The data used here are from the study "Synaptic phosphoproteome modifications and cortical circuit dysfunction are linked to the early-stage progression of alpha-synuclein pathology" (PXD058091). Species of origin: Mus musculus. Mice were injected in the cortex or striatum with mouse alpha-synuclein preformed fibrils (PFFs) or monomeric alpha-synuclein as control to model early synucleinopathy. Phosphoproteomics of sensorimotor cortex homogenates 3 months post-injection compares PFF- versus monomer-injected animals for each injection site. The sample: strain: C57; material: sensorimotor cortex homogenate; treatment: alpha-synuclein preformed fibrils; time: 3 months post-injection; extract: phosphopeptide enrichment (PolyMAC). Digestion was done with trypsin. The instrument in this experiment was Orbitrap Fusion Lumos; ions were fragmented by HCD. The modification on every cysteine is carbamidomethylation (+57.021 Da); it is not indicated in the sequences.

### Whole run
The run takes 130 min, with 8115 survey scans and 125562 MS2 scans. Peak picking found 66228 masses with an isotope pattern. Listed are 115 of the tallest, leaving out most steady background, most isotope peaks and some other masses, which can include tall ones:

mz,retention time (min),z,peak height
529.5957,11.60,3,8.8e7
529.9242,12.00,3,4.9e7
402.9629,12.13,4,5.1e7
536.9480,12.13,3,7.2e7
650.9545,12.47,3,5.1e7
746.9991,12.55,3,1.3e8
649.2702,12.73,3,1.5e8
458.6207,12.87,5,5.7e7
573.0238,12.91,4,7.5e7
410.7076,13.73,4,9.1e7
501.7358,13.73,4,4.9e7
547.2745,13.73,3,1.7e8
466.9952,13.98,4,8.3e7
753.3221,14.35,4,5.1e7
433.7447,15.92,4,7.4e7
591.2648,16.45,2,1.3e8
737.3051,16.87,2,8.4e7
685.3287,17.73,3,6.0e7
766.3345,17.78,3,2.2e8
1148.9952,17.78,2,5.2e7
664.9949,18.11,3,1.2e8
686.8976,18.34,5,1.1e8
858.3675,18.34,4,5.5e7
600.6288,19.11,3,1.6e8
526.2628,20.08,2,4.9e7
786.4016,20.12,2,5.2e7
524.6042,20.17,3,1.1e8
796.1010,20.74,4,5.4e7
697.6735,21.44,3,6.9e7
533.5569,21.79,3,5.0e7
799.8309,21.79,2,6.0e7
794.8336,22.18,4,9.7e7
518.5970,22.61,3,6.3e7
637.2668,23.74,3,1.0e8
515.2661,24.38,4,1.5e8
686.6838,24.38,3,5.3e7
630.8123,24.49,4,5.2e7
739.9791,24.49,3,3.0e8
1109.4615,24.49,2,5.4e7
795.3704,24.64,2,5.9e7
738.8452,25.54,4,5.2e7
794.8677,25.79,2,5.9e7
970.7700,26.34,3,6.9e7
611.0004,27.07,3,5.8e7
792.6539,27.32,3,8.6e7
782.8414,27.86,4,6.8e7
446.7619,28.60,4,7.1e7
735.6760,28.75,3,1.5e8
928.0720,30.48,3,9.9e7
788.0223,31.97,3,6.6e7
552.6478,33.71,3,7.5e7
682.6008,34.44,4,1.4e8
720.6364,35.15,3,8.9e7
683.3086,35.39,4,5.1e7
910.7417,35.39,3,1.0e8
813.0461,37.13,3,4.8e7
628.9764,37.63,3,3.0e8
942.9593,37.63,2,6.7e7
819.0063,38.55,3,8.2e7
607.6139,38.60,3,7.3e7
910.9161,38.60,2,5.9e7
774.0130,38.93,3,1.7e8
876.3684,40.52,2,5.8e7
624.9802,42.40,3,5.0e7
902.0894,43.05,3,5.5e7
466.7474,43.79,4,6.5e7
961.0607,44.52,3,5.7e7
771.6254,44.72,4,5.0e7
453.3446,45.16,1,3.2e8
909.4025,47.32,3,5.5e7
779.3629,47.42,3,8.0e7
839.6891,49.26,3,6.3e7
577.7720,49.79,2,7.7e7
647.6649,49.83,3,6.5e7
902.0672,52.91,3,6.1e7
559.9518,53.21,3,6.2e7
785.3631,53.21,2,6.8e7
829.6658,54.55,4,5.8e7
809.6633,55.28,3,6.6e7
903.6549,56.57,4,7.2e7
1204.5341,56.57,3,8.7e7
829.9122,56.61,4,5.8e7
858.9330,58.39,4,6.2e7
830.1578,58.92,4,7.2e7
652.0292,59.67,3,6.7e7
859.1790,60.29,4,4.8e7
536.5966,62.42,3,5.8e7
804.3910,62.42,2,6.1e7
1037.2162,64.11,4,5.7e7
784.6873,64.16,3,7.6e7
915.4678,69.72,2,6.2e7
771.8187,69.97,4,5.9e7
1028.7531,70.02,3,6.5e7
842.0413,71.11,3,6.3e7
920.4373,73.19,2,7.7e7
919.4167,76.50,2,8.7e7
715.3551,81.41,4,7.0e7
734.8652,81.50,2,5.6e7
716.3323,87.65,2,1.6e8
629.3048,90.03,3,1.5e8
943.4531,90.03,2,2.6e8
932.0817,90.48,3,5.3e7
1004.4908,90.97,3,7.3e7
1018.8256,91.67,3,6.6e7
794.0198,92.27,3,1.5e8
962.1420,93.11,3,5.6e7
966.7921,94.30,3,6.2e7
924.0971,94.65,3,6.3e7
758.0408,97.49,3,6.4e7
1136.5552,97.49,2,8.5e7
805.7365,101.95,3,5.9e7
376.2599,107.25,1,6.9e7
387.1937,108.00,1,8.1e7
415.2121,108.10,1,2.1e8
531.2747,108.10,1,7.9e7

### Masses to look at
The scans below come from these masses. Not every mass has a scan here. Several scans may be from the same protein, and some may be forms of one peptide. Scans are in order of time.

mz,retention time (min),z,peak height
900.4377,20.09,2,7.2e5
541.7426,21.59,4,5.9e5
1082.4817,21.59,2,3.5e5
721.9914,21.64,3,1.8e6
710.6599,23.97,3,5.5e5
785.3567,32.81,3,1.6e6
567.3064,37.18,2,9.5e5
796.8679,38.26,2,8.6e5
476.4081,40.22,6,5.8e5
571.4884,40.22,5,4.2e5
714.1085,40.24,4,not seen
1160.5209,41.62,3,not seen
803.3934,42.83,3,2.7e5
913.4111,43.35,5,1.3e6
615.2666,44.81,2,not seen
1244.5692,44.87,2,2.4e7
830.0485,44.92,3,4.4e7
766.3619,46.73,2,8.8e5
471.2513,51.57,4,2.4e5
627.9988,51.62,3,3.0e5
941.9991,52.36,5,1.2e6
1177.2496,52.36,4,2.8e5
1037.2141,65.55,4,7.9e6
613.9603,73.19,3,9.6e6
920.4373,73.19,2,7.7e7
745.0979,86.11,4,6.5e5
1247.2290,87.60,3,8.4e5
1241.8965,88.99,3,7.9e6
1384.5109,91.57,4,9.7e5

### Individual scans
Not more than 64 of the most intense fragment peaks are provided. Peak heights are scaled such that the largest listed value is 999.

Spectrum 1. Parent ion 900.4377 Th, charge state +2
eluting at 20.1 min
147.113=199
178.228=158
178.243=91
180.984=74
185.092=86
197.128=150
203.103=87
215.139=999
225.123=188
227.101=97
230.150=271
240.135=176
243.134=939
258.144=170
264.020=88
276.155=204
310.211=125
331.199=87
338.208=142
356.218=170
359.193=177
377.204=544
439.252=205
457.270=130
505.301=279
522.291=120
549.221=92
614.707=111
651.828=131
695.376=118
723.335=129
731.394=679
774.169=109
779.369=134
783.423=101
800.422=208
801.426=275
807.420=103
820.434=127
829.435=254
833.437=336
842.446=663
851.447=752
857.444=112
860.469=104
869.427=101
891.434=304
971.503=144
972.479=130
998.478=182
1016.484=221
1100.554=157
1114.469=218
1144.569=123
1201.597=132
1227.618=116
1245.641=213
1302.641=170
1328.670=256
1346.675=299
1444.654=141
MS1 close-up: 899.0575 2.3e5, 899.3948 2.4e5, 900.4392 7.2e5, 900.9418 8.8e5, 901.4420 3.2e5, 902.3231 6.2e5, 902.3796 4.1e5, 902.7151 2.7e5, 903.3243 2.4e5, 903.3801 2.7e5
Top candidate: ELITTKDTS(ph)PEKTEK
Estimated probability: 0.98
Identified fragments:
ion	m/z
a2	215.139
b2	243.134
prec-H3PO4²⁺	851.447
y6	731.394
y3	377.204
prec-H2O²⁺	891.434
y12-H3PO4	1346.675
y4	505.301
b7	801.426
internal TK	230.150
y9-H3PO4	1016.484
y9	1114.469
y11-H3PO4	1245.641
y7-H3PO4	800.422
b4-H2O	439.252
y2	276.155
y1	147.113
b2-H2O	225.123
y3-H2O	359.193
b3	356.218
y2-H2O	258.144
b9-H3PO4	971.503
b3-H2O	338.208
y12	1444.654
y13²⁺	779.369
b4	457.270
b7-H2O	783.423
internal PE	227.101
y9-NH3²⁺	549.221
internal TT	203.103
internal TTK	331.199
internal TT-H2O	185.092

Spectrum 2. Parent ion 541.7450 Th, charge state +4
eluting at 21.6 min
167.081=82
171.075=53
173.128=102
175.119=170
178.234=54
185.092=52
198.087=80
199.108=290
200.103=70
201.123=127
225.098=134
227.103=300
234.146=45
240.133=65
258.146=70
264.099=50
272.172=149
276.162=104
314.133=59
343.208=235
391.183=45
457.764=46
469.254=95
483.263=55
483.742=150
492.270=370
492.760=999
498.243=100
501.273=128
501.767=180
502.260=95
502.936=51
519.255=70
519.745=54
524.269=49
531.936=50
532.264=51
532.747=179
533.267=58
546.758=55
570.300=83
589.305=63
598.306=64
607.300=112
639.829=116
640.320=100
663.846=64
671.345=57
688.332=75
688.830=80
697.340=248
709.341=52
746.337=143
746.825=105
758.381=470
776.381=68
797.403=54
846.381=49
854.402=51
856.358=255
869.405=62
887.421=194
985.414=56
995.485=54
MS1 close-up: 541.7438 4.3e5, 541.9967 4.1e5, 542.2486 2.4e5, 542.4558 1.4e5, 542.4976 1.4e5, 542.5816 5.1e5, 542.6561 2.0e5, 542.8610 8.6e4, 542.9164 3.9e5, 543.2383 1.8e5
Top candidate: GSAQESLDTIS(ph)PKNQHDEK
Estimated probability: 0.65
Alternatives: GSAQESLDT(ph)ISPKNQHDEK, 0.25
Identified fragments, taking the likeliest candidate:
ion	m/z
y12-H3PO4²⁺	697.340
y9-H3PO4²⁺	532.747
y12²⁺	746.337
y11-H3PO4²⁺	639.829
y8²⁺	498.243
b3-H2O	198.087
y2-H2O	258.146
y10-H3PO4²⁺	589.305
y14-H3PO4²⁺	797.403
y8	995.485
y14²⁺	846.381
y3	391.183

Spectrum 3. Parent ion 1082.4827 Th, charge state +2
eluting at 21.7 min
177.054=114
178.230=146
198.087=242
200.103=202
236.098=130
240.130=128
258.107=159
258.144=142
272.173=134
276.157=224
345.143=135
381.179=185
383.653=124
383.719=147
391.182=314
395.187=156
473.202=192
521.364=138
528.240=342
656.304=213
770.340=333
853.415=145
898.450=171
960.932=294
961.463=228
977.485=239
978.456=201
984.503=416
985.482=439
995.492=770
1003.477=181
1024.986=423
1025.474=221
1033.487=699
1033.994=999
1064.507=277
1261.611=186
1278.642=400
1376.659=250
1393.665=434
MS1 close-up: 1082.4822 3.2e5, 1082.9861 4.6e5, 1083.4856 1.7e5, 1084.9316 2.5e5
Top candidate: GSAQESLDTIS(ph)PKNQHDEK
Estimated probability: 0.98
Identified fragments:
ion	m/z
prec-H3PO4²⁺ 13C	1033.994
y8	995.492
prec-H3PO4²⁺	1033.487
y12-H3PO4	1393.665
y11-H3PO4	1278.642
y4	528.240
y6	770.340
y3	391.182
y9-H3PO4	1064.507
b3-H2O	198.087
y8-H2O	977.485
y17-H3PO4²⁺	961.463
y2	276.157
y5	656.304
internal AQ	200.103
y8-NH3	978.456
b5	473.202
y7	898.450
internal QE	258.107
y2-H2O	258.144
internal QES	345.143

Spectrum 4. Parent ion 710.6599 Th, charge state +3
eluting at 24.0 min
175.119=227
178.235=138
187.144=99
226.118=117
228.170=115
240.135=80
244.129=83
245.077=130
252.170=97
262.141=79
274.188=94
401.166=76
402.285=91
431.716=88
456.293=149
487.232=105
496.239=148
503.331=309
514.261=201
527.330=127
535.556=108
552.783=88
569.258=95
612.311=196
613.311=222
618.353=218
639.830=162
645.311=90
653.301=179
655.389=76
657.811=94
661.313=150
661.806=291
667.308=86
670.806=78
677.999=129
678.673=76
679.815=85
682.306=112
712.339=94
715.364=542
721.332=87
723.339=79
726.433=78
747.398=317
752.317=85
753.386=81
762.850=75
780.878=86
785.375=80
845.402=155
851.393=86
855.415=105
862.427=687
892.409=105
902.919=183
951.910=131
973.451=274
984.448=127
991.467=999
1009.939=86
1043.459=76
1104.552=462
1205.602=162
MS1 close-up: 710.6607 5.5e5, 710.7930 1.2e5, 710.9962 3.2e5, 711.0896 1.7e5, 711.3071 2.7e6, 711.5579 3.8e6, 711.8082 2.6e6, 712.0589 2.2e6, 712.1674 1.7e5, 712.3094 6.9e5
Top candidate: VKDEFTAEKEAS(ph)PPTSADK
Estimated probability: 0.90
Identified fragments:
ion	m/z
y7	715.364
y17-H3PO4²⁺	902.919
y16-H3PO4²⁺	845.402
y17²⁺	951.910
prec-H3PO4³⁺	677.999
y10-H3PO4	984.448
b2	228.170
y9-H3PO4	855.415
y15-H3PO4²⁺	780.878
y2-H2O	244.129
y2	262.141

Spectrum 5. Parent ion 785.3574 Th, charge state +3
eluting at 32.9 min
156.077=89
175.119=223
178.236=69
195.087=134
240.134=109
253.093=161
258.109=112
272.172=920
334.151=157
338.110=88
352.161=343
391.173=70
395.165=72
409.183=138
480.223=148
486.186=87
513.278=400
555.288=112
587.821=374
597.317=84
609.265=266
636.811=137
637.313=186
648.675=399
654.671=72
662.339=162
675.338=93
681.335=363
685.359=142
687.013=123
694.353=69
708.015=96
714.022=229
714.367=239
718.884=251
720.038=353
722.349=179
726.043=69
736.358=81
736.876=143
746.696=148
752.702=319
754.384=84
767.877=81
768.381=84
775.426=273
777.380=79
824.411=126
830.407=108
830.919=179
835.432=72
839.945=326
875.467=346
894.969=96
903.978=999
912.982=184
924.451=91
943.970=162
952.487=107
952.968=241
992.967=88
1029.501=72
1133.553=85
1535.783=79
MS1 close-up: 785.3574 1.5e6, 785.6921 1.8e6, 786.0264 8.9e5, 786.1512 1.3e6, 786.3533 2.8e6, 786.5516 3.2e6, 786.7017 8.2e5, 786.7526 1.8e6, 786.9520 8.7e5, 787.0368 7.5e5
Top candidate: VDHGAEIITQS(ph)PSRSS(ph)VASPR
Estimated probability: 0.35
Alternatives: VDHGAEIITQS(ph)PSRS(ph)SVASPR, 0.25; VDHGAEIITQS(ph)PSRSSVAS(ph)PR, 0.15; VDHGAEIITQS(ph)PS(ph)RSSVASPR, 0.10
Identified fragments, taking the likeliest candidate:
ion	m/z
y2	272.172
y10-H3PO4²⁺	513.278
b3	352.161
prec-H3PO4³⁺	752.702
b6	609.265
y18-H3PO4²⁺	952.968
y1	175.119
b7	722.349
b3-H2O	334.151
b5	480.223
y7-H3PO4	685.359
b4	409.183
y15-H3PO4²⁺	824.411
internal GAE	258.109
y17-H3PO4²⁺	924.451
b19-H3PO4²⁺	992.967
internal S(ph)VA	338.110
b11-H3PO4	1133.553
y14-H3PO4²⁺ 13C	768.381
y14-H3PO4²⁺	767.877
internal HGAE	395.165
b8	835.432
b4-H2O	391.173
a7	694.353

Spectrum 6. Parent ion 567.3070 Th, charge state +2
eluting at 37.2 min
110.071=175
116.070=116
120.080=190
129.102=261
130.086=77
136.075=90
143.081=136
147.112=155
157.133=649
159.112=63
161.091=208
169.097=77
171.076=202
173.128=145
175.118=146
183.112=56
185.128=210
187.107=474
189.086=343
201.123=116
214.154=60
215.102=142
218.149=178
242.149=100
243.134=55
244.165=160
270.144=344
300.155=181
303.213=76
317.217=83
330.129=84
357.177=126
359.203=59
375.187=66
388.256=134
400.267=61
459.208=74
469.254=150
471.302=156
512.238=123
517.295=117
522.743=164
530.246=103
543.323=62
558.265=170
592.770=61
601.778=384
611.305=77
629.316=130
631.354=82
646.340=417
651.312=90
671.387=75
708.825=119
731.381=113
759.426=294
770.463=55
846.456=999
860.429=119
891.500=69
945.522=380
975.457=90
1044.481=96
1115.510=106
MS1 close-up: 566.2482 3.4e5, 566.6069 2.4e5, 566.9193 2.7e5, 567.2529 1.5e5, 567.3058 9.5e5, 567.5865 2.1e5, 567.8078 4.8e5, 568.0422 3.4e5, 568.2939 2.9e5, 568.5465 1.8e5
Top candidate: STVSIEEAVAK
Estimated probability: 0.99
Identified fragments:
ion	m/z
y8	846.456
internal VS	187.107
y6	646.340
y9	945.522
b3-H2O	270.144
b2	189.086
y7	759.426
y1-H2O	129.102
a2	161.091
b2-H2O	171.076
internal EAV	300.155
y2	218.149
y1	147.112
y4	388.256
y6-NH3	629.316
b4-H2O	357.177
y5	517.295
y2-NH3	201.123
internal AVA	242.149
internal EEA	330.129
y3	317.217
y1-NH3	130.086
internal VS-H2O	169.097
internal SIEE	459.208
b4	375.187
internal VS-CO	159.112
internal IE	243.134

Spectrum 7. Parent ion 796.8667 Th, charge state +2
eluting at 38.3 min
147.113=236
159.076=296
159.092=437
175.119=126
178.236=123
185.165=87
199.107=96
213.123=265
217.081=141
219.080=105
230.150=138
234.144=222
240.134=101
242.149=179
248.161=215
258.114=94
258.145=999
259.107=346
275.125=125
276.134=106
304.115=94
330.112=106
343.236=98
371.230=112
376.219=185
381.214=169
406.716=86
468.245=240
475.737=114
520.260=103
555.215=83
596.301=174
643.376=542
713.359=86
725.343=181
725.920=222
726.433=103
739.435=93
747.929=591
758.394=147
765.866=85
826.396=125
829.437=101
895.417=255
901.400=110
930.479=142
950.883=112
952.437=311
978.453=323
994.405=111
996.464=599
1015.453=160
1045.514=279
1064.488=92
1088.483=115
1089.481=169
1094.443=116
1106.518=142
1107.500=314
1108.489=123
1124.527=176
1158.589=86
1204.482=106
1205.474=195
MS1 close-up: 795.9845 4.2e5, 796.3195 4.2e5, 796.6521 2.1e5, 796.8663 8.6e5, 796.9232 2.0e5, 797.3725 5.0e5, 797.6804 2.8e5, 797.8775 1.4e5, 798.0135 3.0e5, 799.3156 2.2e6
Top candidate: TGVIQTS(ph)TEQSFSK
Estimated probability: 0.95
Identified fragments:
ion	m/z
b3	258.145
y9-H3PO4	996.464
b2	159.076
y8-H3PO4	895.417
y4	468.245
y1	147.113
y2	234.144
y10-NH3	1205.474
y6	725.343
y10-H3PO4	1124.527
y5	596.301
y3	381.214
a3	230.150
y7	826.396
y9	1094.443
b4	371.230
y10-H2O	1204.482
b3-H2O	240.134
a4	343.236

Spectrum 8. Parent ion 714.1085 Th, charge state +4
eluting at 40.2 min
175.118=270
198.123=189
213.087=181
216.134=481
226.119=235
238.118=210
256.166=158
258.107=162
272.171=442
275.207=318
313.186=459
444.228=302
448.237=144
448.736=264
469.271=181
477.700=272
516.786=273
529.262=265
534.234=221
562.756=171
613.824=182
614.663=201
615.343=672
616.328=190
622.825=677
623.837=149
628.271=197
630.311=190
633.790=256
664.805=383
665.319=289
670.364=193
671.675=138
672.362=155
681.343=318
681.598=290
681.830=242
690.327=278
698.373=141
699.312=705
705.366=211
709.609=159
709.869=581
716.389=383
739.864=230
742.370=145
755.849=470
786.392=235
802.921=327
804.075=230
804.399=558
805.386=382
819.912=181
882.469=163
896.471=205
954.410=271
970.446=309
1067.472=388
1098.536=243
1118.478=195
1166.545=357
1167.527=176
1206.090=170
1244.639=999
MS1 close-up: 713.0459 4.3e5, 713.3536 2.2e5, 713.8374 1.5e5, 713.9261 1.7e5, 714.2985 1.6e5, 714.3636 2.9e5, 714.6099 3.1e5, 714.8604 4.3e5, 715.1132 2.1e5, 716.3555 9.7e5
Top candidate: MPSKPGEDFEHAALVPDTSKTPQDKK
Estimated probability: 0.90
Identified fragments:
ion	m/z
y11	1244.639
b13²⁺	699.312
y11²⁺	622.825
y5	615.343
b14²⁺	755.849
internal PSK	313.186
y6	716.389
b15²⁺	805.386
y2	275.207
y25⁴⁺	681.343
b4	444.228
y25⁴⁺ 13C	681.598
y9²⁺	516.786
internal PDTSK	529.262
b11²⁺	628.271
b10	1118.478
internal PDTSKT	630.311
y11-H2O²⁺	613.824
prec-H2O⁴⁺	709.609
internal AAL	256.166
y12²⁺	672.362
y6-H2O	698.373

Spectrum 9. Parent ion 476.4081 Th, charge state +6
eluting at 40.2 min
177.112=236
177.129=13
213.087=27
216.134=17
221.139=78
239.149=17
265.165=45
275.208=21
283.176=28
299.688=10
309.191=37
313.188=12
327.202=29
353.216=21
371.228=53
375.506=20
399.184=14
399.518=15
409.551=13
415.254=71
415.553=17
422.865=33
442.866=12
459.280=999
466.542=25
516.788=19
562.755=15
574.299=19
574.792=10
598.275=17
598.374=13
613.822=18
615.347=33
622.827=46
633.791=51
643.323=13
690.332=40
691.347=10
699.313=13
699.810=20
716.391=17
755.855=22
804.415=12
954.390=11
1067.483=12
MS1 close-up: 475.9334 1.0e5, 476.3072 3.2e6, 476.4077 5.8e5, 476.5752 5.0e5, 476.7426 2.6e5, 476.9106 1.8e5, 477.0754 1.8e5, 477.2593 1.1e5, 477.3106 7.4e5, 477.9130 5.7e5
The same neutral mass as scan 8, in a different charge state and at about the same time. Recurring here: that scan's b13²⁺, b14²⁺, y2, y5, y6, y9²⁺ and y11²⁺.
Top candidate: MPSKPGEDFEHAALVPDTSKTPQDKK
Estimated probability: 0.90
Identified fragments:
ion	m/z
y11²⁺	622.827
y5	615.347
b13³⁺	466.542
b14²⁺	755.855
y2	275.208
b13²⁺ 13C	699.810
y9²⁺	516.788
y10²⁺	574.299
y11-H2O²⁺	613.822
y6	716.391
y11³⁺	415.553
b13²⁺	699.313
b12³⁺	442.866

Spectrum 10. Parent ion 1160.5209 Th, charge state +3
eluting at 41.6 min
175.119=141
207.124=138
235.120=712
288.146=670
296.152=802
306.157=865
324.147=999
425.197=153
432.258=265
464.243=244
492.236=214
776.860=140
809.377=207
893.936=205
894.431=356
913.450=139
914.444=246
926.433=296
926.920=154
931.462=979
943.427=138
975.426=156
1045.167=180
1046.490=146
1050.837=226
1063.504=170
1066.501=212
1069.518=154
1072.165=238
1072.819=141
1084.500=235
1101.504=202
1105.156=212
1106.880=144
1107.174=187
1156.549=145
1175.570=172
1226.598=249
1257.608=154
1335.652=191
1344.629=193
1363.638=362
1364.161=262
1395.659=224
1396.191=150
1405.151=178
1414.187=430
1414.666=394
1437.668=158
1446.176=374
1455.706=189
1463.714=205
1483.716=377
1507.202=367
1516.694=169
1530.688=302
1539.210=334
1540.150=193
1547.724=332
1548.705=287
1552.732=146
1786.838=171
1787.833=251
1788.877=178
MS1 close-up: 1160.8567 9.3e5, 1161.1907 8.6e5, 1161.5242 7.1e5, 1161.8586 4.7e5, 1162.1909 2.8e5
Top candidate: APHWTSASLTEAAAHPHS(ph)PEM(ox)KDQGGAGEGLSR
Estimated probability: 0.20
Alternatives: APHWTS(ph)ASLTEAAAHPHSPEM(ox)KDQGGAGEGLSR, 0.15; APHWTSAS(ph)LTEAAAHPHSPEM(ox)KDQGGAGEGLSR, 0.15; APHWTSASLT(ph)EAAAHPHSPEM(ox)KDQGGAGEGLSR, 0.05
Identified fragments, taking the likeliest candidate:
ion	m/z
y10	931.462
b3	306.157
b3-H2O	288.146
y15-CH4SO	1483.716
y15	1547.724
y15-NH3	1530.688
y4	432.258
y10-NH3	914.444
a4	464.243
b4	492.236
internal HWT	425.197
y11	1046.490
y1	175.119
y10-H2O	913.450

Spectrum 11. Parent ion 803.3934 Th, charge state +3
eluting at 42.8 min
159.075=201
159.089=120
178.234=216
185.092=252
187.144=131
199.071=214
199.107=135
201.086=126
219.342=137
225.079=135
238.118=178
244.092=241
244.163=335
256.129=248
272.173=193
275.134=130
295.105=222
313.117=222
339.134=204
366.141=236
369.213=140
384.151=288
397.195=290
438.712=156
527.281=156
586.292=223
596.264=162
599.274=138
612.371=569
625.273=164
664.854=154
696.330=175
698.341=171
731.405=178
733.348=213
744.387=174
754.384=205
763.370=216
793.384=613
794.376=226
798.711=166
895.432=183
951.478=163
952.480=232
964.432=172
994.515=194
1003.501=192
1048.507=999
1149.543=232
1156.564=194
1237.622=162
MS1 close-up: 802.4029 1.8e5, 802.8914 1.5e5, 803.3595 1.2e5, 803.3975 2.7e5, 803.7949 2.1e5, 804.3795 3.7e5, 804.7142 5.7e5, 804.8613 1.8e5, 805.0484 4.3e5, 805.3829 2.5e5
Top candidate: SGTSTPTTPGSTAITPGTPPSYSSR
Estimated probability: 0.90
Identified fragments:
ion	m/z
y10	1048.507
y7	793.384
y7²⁺	397.195
internal TPG	256.129
y11	1149.543
b8	733.348
internal TPG-H2O	238.118
y6	696.330
y8-H2O²⁺	438.712
internal PGSTAI	527.281
internal ITPG	369.213
y5	599.274

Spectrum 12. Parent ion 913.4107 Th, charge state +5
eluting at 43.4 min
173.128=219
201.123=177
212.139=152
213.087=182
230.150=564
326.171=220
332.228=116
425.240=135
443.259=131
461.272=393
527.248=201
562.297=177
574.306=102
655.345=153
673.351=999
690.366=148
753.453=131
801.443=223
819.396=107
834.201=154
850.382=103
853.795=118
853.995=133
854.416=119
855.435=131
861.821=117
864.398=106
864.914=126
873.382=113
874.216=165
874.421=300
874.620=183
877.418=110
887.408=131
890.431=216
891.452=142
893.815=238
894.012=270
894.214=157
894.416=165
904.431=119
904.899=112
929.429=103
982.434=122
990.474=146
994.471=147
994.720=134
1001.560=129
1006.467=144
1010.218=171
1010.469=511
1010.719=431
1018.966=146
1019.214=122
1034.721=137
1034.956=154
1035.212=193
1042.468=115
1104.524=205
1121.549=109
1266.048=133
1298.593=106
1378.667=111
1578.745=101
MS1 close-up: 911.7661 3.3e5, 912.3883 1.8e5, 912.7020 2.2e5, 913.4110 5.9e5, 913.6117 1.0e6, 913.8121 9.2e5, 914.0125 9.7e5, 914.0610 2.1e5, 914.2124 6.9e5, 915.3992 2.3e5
Top candidate: VTKPDLVHQEAVDKEES(ph)YES(ph)SGEHESLTM(ox)ESLKPDEGKK as its M+1 isotope
Estimated probability: 0.15
Alternatives: VTKPDLVHQEAVDKEES(ph)YESS(ph)GEHESLTM(ox)ESLKPDEGKK as its M+1 isotope, 0.10; VTKPDLVHQEAVDKEESYES(ph)S(ph)GEHESLTM(ox)ESLKPDEGKK as its M+1 isotope, 0.10; VTKPDLVHQEAVDKEES(ph)YESSGEHES(ph)LTM(ox)ESLKPDEGKK as its M+1 isotope, 0.10
Identified fragments, taking the likeliest candidate:
ion	m/z
y6	673.351
y4	461.272
y7	801.443
internal PDL	326.171
a2	173.128
internal PDEGK	527.248
b2	201.123
internal PDLVH	562.297
y6-H2O	655.345
internal PDLV	425.240
b7	753.453
y4-H2O	443.259
y9	1001.560
y15²⁺	854.416
y3	332.228
y12	1378.667
b10²⁺	574.306

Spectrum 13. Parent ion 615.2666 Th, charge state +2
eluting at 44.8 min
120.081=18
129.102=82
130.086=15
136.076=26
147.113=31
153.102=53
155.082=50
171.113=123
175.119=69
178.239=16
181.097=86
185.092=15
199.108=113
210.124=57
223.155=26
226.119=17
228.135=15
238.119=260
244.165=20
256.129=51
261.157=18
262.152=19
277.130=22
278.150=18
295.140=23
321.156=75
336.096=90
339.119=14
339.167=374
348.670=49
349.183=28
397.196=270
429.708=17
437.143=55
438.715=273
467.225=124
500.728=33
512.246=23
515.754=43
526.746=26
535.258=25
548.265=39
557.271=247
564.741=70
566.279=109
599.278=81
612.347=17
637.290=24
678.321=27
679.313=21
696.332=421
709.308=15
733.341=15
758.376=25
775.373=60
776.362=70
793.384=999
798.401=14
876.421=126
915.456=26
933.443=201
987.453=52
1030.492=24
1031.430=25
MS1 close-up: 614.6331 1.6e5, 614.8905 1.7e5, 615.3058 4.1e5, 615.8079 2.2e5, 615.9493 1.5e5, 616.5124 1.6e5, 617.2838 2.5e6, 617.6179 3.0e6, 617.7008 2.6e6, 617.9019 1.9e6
Relative to scan 11, the neutral mass is about 1178.64 Da lighter. Recurring here: that scan's y5, y6, y7 and y7²⁺.
Top candidate: TPGT(ph)PPSYSSR
Estimated probability: 0.99
Identified fragments:
ion	m/z
y7	793.384
y6	696.332
b4-H3PO4	339.167
y8-H3PO4²⁺	438.715
y7²⁺	397.196
b3-H2O	238.119
y9-H3PO4	933.443
y8-H3PO4	876.421
y9-H3PO4²⁺	467.225
a2	171.113
b2	199.108
prec-H3PO4²⁺	566.279
internal PGT(ph)	336.096
b2-H2O	181.097
y5	599.278
y10²⁺	564.741
y7-NH3	776.362
y1	175.119
y7-H2O	775.373
b4	437.143
b3	256.129
internal PG	155.082
y6²⁺	348.670
y10-H3PO4²⁺	515.754
y3	349.183
y6-H2O	678.321
Imm-Y	136.076
y10-H3PO4	1030.492
y4	512.246
y2	262.152
internal PS	185.092
a3	228.135

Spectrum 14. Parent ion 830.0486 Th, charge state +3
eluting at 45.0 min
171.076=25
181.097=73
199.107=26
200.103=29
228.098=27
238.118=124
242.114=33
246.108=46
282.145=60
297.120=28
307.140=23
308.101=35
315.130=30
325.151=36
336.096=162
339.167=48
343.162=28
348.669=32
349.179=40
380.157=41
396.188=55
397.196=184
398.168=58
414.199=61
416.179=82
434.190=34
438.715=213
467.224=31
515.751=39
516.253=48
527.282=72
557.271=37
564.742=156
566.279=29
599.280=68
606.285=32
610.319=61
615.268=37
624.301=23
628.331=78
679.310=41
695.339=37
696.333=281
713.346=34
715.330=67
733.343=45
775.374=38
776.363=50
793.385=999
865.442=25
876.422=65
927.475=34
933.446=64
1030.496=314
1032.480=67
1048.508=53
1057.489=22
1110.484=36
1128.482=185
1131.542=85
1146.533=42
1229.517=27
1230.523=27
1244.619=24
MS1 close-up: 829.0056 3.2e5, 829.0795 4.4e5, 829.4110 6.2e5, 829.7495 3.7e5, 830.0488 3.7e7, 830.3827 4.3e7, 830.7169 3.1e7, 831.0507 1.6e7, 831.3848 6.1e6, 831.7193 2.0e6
Compared with scan 11, the neutral mass is about 79.97 Da heavier. The peaks in common include that scan's b8, y5, y6, y7 and y7²⁺. Moved by the same mass: scan 11's y10 to 1128.482, y11 to 1229.517.
Top candidate: SGTSTPTTPGSTAITPGT(ph)PPSYSSR
Estimated probability: 0.99
Identified fragments:
ion	m/z
y7	793.385
y10-H3PO4	1030.496
y6	696.333
y8-H3PO4²⁺	438.715
y10	1128.482
y7²⁺	397.196
internal PGT(ph)	336.096
y10²⁺	564.742
y11-H3PO4	1131.542
b5-H2O	416.179
internal TP-H2O	181.097
internal PGSTAI	527.282
y5	599.280
b8-H2O	715.330
y8-H3PO4	876.422
y9-H3PO4	933.446
internal PGSTA	414.199
internal PPS	282.145
y7-NH3	776.363
y10-H3PO4²⁺ 13C	516.253
b3	246.108
b8	733.343
b13	1146.533
y6-NH3	679.310
y3	349.179
y10-H3PO4²⁺	515.751
y7-H2O	775.374
y11²⁺	615.268
b5	434.190
internal PGS	242.114
y6²⁺	348.669
y9-H3PO4²⁺	467.224
b4-H2O	315.130
y11-H3PO4²⁺	566.279
internal TPGS	343.162
b3-H2O	228.098
y11 13C	1230.523
y11	1229.517
internal TP	199.107
y12-H3PO4	1244.619
b12-H2O	1057.489

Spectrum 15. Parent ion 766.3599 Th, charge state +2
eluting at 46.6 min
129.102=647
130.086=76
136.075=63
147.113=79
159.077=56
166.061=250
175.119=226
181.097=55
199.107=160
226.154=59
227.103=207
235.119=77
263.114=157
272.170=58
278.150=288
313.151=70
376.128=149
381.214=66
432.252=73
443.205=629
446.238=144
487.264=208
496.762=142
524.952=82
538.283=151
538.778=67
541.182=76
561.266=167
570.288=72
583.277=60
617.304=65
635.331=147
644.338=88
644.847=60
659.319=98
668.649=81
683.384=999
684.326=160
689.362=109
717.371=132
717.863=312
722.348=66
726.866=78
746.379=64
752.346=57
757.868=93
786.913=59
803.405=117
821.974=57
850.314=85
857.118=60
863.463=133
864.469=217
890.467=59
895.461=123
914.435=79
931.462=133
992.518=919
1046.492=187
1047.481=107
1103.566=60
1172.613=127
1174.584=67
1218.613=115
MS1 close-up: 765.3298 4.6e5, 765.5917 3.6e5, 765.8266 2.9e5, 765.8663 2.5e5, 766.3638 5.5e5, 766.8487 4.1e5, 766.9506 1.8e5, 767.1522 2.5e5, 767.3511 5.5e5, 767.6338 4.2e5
Top candidate: PEMKDQGGAGEGLSR
Estimated probability: 0.90
Identified fragments:
ion	m/z
y1	175.119
b2	227.103
y11	1046.492
a2	199.107
y10	931.462
y9	803.405
y7	689.362
y10-NH3	914.435
y4	432.252
y12	1174.584
y8	746.379

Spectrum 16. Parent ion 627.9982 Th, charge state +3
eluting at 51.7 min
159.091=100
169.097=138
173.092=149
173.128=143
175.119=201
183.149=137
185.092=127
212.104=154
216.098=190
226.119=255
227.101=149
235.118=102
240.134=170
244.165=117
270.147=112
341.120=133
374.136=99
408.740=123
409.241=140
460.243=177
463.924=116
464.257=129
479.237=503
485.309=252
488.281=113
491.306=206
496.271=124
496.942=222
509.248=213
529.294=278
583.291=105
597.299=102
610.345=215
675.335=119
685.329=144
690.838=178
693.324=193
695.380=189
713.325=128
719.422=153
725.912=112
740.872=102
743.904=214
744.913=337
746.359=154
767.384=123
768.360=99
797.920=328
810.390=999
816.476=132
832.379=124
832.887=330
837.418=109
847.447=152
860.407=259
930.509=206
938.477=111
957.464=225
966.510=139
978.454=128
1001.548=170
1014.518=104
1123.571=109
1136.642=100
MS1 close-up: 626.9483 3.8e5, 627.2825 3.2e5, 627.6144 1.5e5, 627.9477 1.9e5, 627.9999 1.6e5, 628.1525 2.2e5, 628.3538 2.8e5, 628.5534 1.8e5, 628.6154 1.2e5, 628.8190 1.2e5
Top candidate: STVSIEEAVAKKEESFK
Estimated probability: 0.90
Identified fragments:
ion	m/z
y14²⁺	797.920
b7	746.359
y15²⁺	847.447
y8	966.510
y6	767.384
b5	488.281
b3-H2O	270.147
y10	1136.642

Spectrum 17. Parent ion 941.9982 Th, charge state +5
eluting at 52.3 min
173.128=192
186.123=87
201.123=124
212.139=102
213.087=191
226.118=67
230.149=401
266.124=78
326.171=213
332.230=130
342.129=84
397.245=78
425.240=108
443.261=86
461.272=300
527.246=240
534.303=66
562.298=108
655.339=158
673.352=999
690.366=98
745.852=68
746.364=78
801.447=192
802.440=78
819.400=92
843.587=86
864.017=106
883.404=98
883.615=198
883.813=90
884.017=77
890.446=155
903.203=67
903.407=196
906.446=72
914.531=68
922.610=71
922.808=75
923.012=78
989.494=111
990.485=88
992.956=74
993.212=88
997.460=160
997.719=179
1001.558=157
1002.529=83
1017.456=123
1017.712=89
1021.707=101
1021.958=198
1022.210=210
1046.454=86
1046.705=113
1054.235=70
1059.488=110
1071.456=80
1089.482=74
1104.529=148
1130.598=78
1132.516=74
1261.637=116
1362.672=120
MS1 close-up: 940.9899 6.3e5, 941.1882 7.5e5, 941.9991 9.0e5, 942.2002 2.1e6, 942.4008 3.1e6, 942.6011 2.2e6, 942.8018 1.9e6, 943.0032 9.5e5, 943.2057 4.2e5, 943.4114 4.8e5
Top candidate: VTKPDLVHQEAVDKEES(ph)YES(ph)S(ph)GEHES(ph)LTMESLKPDEGKK
Estimated probability: 0.15
Alternatives: VTKPDLVHQEAVDKEES(ph)Y(ph)ES(ph)SGEHES(ph)LTMESLKPDEGKK, 0.10; VTKPDLVHQEAVDKEES(ph)Y(ph)ESS(ph)GEHES(ph)LTMESLKPDEGKK, 0.10; VTKPDLVHQEAVDKEESY(ph)ES(ph)S(ph)GEHES(ph)LTMESLKPDEGKK, 0.10
Identified fragments, taking the likeliest candidate:
ion	m/z
y6	673.352
y4	461.272
internal PDEGK	527.246
internal PDL	326.171
a2	173.128
y7	801.447
y6-H2O	655.339
y9	1001.558
y3	332.230
b2	201.123
y12	1362.672
y11	1261.637
internal PDLV	425.240
internal PDLVH	562.298
y4-H2O	443.261
internal PDE	342.129
y10	1130.598
y8	914.531

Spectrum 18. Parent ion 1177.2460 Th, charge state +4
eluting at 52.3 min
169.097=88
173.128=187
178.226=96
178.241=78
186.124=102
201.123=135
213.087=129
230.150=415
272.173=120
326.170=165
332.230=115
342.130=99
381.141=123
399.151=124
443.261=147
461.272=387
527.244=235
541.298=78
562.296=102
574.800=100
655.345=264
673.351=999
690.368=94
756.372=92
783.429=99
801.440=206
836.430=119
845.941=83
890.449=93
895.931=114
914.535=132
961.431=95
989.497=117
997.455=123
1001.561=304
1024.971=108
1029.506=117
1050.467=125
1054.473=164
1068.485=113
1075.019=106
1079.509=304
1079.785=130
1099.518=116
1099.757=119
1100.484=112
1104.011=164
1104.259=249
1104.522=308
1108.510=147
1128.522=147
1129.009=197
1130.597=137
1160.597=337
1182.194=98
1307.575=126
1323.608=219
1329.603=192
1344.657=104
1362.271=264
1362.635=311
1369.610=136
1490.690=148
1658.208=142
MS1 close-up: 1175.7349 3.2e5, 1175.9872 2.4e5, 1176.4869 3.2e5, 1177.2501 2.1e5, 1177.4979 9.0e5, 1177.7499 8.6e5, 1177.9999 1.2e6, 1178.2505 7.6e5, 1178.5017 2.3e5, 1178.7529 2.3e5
Top candidate: unknown

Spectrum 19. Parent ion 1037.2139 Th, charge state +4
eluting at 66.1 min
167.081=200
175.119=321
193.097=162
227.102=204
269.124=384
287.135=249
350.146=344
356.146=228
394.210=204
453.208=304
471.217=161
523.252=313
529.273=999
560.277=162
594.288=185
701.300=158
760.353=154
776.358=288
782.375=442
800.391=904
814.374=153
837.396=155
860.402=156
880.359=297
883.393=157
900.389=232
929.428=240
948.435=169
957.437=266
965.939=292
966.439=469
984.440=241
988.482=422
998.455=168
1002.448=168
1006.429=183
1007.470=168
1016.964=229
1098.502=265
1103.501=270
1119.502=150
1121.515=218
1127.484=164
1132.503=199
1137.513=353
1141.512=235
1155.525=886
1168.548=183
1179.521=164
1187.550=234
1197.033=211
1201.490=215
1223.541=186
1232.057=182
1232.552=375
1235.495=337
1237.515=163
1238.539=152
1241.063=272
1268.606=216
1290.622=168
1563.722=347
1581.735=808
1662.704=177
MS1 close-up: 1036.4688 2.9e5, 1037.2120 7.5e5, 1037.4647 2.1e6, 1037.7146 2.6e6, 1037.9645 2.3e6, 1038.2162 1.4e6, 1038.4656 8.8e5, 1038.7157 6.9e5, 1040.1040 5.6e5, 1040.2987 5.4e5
Top candidate: ASQPSPPAQEAGYSTLAQSYT(ph)PDHPSELPEEPSSPQER
Estimated probability: 0.55
Alternatives: ASQPSPPAQEAGYS(ph)TLAQSYTPDHPSELPEEPSSPQER, 0.10; ASQPSPPAQEAGYSTLAQS(ph)YTPDHPSELPEEPSSPQER, 0.10; ASQPSPPAQEAGYST(ph)LAQSYTPDHPSELPEEPSSPQER, 0.05
Identified fragments, taking the likeliest candidate:
ion	m/z
y4	529.273
y7	800.391
y10	1155.525
y14	1581.735
y17²⁺ 13C	966.439
y7-H2O	782.375
b3-H2O	269.124
y22-H3PO4²⁺ 13C	1232.552
y30³⁺	1137.513
y14-H2O	1563.722
internal PDH	350.146
y1	175.119
internal PPAQE	523.252
b5-H2O	453.208
y17²⁺	965.939
b12-H2O	1103.501
y17-NH3²⁺	957.437
b3	287.135
y8	929.428
internal PEE	356.146
b12	1121.515
y11	1268.606
internal PPAQ	394.210
internal PE	227.102
y20-H3PO4²⁺	1132.503
internal PPAQEA	594.288
y22-H3PO4²⁺	1232.057
y18-H3PO4²⁺	1007.470
b5	471.217

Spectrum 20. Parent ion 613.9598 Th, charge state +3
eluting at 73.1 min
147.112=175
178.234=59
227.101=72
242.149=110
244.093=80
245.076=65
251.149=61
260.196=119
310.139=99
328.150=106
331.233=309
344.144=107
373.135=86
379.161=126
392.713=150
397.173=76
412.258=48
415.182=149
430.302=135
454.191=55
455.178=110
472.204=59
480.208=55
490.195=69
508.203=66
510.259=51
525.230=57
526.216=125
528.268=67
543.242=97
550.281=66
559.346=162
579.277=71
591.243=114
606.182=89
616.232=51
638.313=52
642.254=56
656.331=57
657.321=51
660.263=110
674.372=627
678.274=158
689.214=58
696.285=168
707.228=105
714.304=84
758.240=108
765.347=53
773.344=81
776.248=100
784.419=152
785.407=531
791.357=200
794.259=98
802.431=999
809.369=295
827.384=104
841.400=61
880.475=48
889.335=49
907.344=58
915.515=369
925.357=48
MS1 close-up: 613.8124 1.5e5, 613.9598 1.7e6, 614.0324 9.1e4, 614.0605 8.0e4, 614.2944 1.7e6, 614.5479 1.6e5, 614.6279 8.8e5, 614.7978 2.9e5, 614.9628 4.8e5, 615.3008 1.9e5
Top candidate: ETS(ph)PETSLIQDEVALK
Estimated probability: 0.85
Alternatives: ET(ph)SPETSLIQDEVALK, 0.15
Identified fragments, taking the likeliest candidate:
ion	m/z
y7	802.431
y6	674.372
y7-NH3	785.407
y8	915.515
y3	331.233
y1	147.112
y5	559.346
y7-H2O	784.419
y7-H2O²⁺	392.713
internal PETS	415.182
y4	430.302
b5-H3PO4	526.216
y2	260.196
internal IQ	242.149
internal DEV	344.144
internal PET	328.150
b6-H2O	707.228
b8-H3PO4	827.384
internal PET-H2O	310.139
b7-H2O	794.259
b5-H2O	606.182
internal QDE	373.135
internal QD	244.093
b4-H3PO4	397.173
internal PE	227.101
internal PETSL	528.268
internal DE	245.076
internal QDEV	472.204
b8-H2O	907.344
b8	925.357

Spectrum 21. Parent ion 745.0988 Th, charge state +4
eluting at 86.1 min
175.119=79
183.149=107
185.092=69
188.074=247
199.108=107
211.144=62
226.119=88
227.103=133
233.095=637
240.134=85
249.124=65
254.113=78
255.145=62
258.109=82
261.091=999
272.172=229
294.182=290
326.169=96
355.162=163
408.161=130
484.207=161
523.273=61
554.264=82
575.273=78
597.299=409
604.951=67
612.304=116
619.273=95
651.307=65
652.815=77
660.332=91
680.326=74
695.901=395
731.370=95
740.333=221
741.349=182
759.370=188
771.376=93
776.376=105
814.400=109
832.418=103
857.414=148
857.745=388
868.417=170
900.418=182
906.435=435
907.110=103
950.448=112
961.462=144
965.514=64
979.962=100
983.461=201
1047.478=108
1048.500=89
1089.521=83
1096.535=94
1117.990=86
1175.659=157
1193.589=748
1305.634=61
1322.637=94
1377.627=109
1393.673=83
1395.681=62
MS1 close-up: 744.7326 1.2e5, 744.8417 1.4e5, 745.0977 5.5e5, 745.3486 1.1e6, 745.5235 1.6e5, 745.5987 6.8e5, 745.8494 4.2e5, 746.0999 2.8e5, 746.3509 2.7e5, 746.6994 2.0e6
Top candidate: MEFPEQEKFPSSFAEPLDKGEMEFK
Estimated probability: 0.99
Identified fragments:
ion	m/z
b2	261.091
y10	1193.589
a2	233.095
y16²⁺	906.435
y10²⁺	597.299
y22³⁺ 13C	857.745
y2	294.182
y6	740.333
y8	983.461
internal PEQEKF	759.370
y7	868.417
internal PEQ	355.162
internal PEQE	484.207
y22³⁺	857.414
internal PE	227.103
b3	408.161
internal PEQEK	612.304
y14²⁺	814.400
internal PL-CO	183.149
internal PE-CO	199.108
y17²⁺	979.962
internal PSSFAE	619.273
y9	1096.535
y11	1322.637
y12	1393.673
internal EQ	258.109
y4	554.264
y11-H2O²⁺	652.815
internal PS	185.092
internal PL	211.144

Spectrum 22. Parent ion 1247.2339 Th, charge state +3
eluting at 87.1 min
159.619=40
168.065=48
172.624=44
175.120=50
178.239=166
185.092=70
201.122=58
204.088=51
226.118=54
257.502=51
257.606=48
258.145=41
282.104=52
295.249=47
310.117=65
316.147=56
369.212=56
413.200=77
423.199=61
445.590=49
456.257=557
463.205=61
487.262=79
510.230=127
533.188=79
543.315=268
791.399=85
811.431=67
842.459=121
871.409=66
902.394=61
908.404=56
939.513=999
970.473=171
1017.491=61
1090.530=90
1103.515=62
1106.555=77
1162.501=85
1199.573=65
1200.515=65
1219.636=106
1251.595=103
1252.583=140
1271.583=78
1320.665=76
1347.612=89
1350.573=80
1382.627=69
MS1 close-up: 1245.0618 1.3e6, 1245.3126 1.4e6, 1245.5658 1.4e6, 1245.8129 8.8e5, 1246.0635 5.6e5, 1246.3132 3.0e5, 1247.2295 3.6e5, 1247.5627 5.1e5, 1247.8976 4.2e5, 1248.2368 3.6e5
Top candidate: GHDLSPLASDILTNTSGSM(ox)DEGDDY(ph)LPPTTPAVEK
Estimated probability: 0.30
Alternatives: GHDLSPLASDILTNTS(ph)GSM(ox)DEGDDYLPPTTPAVEK, 0.20; GHDLSPLASDILTNTSGS(ph)M(ox)DEGDDYLPPTTPAVEK, 0.20; GHDLSPLASDILTNT(ph)SGSM(ox)DEGDDYLPPTTPAVEK, 0.10
Identified fragments, taking the likeliest candidate:
ion	m/z
y9	939.513
y5	543.315
b5	510.230
y8	842.459
b12	1219.636
b8	791.399
b11	1106.555
internal DLSP	413.200
b13	1320.665
b3	310.117
b4	423.199
internal SPLA	369.212
y2-H2O	258.145

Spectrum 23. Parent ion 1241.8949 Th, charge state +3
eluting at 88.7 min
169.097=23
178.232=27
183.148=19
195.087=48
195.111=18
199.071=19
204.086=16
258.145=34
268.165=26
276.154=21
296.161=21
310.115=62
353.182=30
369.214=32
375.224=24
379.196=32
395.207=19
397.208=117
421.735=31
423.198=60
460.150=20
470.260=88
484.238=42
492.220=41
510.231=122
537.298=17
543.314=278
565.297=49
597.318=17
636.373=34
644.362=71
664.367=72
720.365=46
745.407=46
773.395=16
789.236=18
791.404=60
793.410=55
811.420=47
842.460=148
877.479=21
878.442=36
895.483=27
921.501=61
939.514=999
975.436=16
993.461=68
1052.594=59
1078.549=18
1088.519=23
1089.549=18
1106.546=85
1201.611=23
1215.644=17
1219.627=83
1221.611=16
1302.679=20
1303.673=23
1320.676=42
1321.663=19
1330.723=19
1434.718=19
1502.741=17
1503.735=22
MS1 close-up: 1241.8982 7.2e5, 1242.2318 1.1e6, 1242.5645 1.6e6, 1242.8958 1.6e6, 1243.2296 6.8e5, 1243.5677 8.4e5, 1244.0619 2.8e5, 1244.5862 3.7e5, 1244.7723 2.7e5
Top candidate: GHDLSPLASDILTNTS(ph)GSMDEGDDYLPPTTPAVEK
Estimated probability: 0.40
Alternatives: GHDLSPLASDILTNTSGS(ph)MDEGDDYLPPTTPAVEK, 0.40; GHDLSPLASDILTNT(ph)SGSMDEGDDYLPPTTPAVEK, 0.20
Identified fragments, taking the likeliest candidate:
ion	m/z
y9	939.514
y5	543.314
y8	842.460
b5	510.231
internal PPTT	397.208
y9²⁺	470.260
b11	1106.546
b12	1219.627
y6	644.362
b10	993.461
b3	310.115
y9-H2O	921.501
b8	791.404
b4	423.198
y10	1052.594
internal PPTTPA	565.297
b2	195.087
y7	745.407
b7	720.365
b13	1320.676
internal PLASD	484.238
b5-H2O	492.220
b9	878.442
y2-H2O	258.145
internal SPLA	369.214
y8²⁺	421.735
internal PAV	268.165
y3	375.224
internal PA	169.097
b13-H2O 13C	1303.673
b12-H2O	1201.611
y14 13C	1503.735
internal PPT	296.161
y2	276.154
b13-H2O	1302.679
b14	1434.718
a11	1078.549
internal PP	195.111
y14	1502.741
b8-H2O	773.395

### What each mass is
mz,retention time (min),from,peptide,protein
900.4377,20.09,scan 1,ELITTKDTS(ph)PEKTEK,Map2
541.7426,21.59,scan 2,GSAQESLDTIS(ph)PKNQHDEK (site uncertain),Map2
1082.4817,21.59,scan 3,GSAQESLDTIS(ph)PKNQHDEK,Map2
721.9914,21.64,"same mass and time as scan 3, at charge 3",GSAQESLDTIS(ph)PKNQHDEK,Map2
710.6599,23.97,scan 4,VKDEFTAEKEAS(ph)PPTSADK,Map2
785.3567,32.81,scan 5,VDHGAEIITQS(ph)PSRSS(ph)VASPR (site uncertain),Map2
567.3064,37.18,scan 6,STVSIEEAVAK,Map2
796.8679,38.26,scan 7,TGVIQTS(ph)TEQSFSK,Map2
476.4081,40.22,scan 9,MPSKPGEDFEHAALVPDTSKTPQDKK,Map2
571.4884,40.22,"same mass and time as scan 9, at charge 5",MPSKPGEDFEHAALVPDTSKTPQDKK,Map2
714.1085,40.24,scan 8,MPSKPGEDFEHAALVPDTSKTPQDKK,Map2
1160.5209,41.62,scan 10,APHWTSASLTEAAAHPHS(ph)PEM(ox)KDQGGAGEGLSR (only a guess),"Map2, if the peptide is right"
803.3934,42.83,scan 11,SGTSTPTTPGSTAITPGTPPSYSSR,Map2
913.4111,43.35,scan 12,VTKPDLVHQEAVDKEES(ph)YES(ph)SGEHESLTM(ox)ESLKPDEGKK as its M+1 isotope (only a guess),"Map2, if the peptide is right"
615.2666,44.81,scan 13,TPGT(ph)PPSYSSR,Map2
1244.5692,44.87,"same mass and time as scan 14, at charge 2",SGTSTPTTPGSTAITPGT(ph)PPSYSSR,Map2
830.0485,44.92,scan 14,SGTSTPTTPGSTAITPGT(ph)PPSYSSR,Map2
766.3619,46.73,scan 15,PEMKDQGGAGEGLSR,Map2
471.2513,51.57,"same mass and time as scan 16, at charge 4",STVSIEEAVAKKEESFK,Map2
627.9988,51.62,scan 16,STVSIEEAVAKKEESFK,Map2
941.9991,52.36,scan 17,VTKPDLVHQEAVDKEES(ph)YES(ph)S(ph)GEHES(ph)LTMESLKPDEGKK (only a guess),"Map2, if the peptide is right"
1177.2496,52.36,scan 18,unknown,-
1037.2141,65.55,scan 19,ASQPSPPAQEAGYSTLAQSYT(ph)PDHPSELPEEPSSPQER (uncertain),"Map2, if the peptide is right"
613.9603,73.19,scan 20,ETS(ph)PETSLIQDEVALK (site uncertain),Map2
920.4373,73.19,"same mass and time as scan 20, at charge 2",ETS(ph)PETSLIQDEVALK (site uncertain),Map2
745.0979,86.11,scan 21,MEFPEQEKFPSSFAEPLDKGEMEFK,Map2
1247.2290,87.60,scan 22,GHDLSPLASDILTNTSGSM(ox)DEGDDY(ph)LPPTTPAVEK (site uncertain),Map2
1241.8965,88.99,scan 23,GHDLSPLASDILTNTS(ph)GSMDEGDDYLPPTTPAVEK (site uncertain),Map2
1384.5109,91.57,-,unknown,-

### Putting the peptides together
- Scans 1, 2, 3, 4, 5, 6, 7, 8, 9, 11, 13, 14, 15, 16, 20, 21, 22 and 23: 14 peptides of Microtubule-associated protein 2 (Map2, P20357). These scans cover residues 29-43, 159-209, 444-460, 466-479, 598-616, 722-756, 927-945, 1005-1019, 1159-1174, 1592-1616 and 1773-1793 of its 1828 residues. Scans 10, 12, 17 and 19 may belong here too.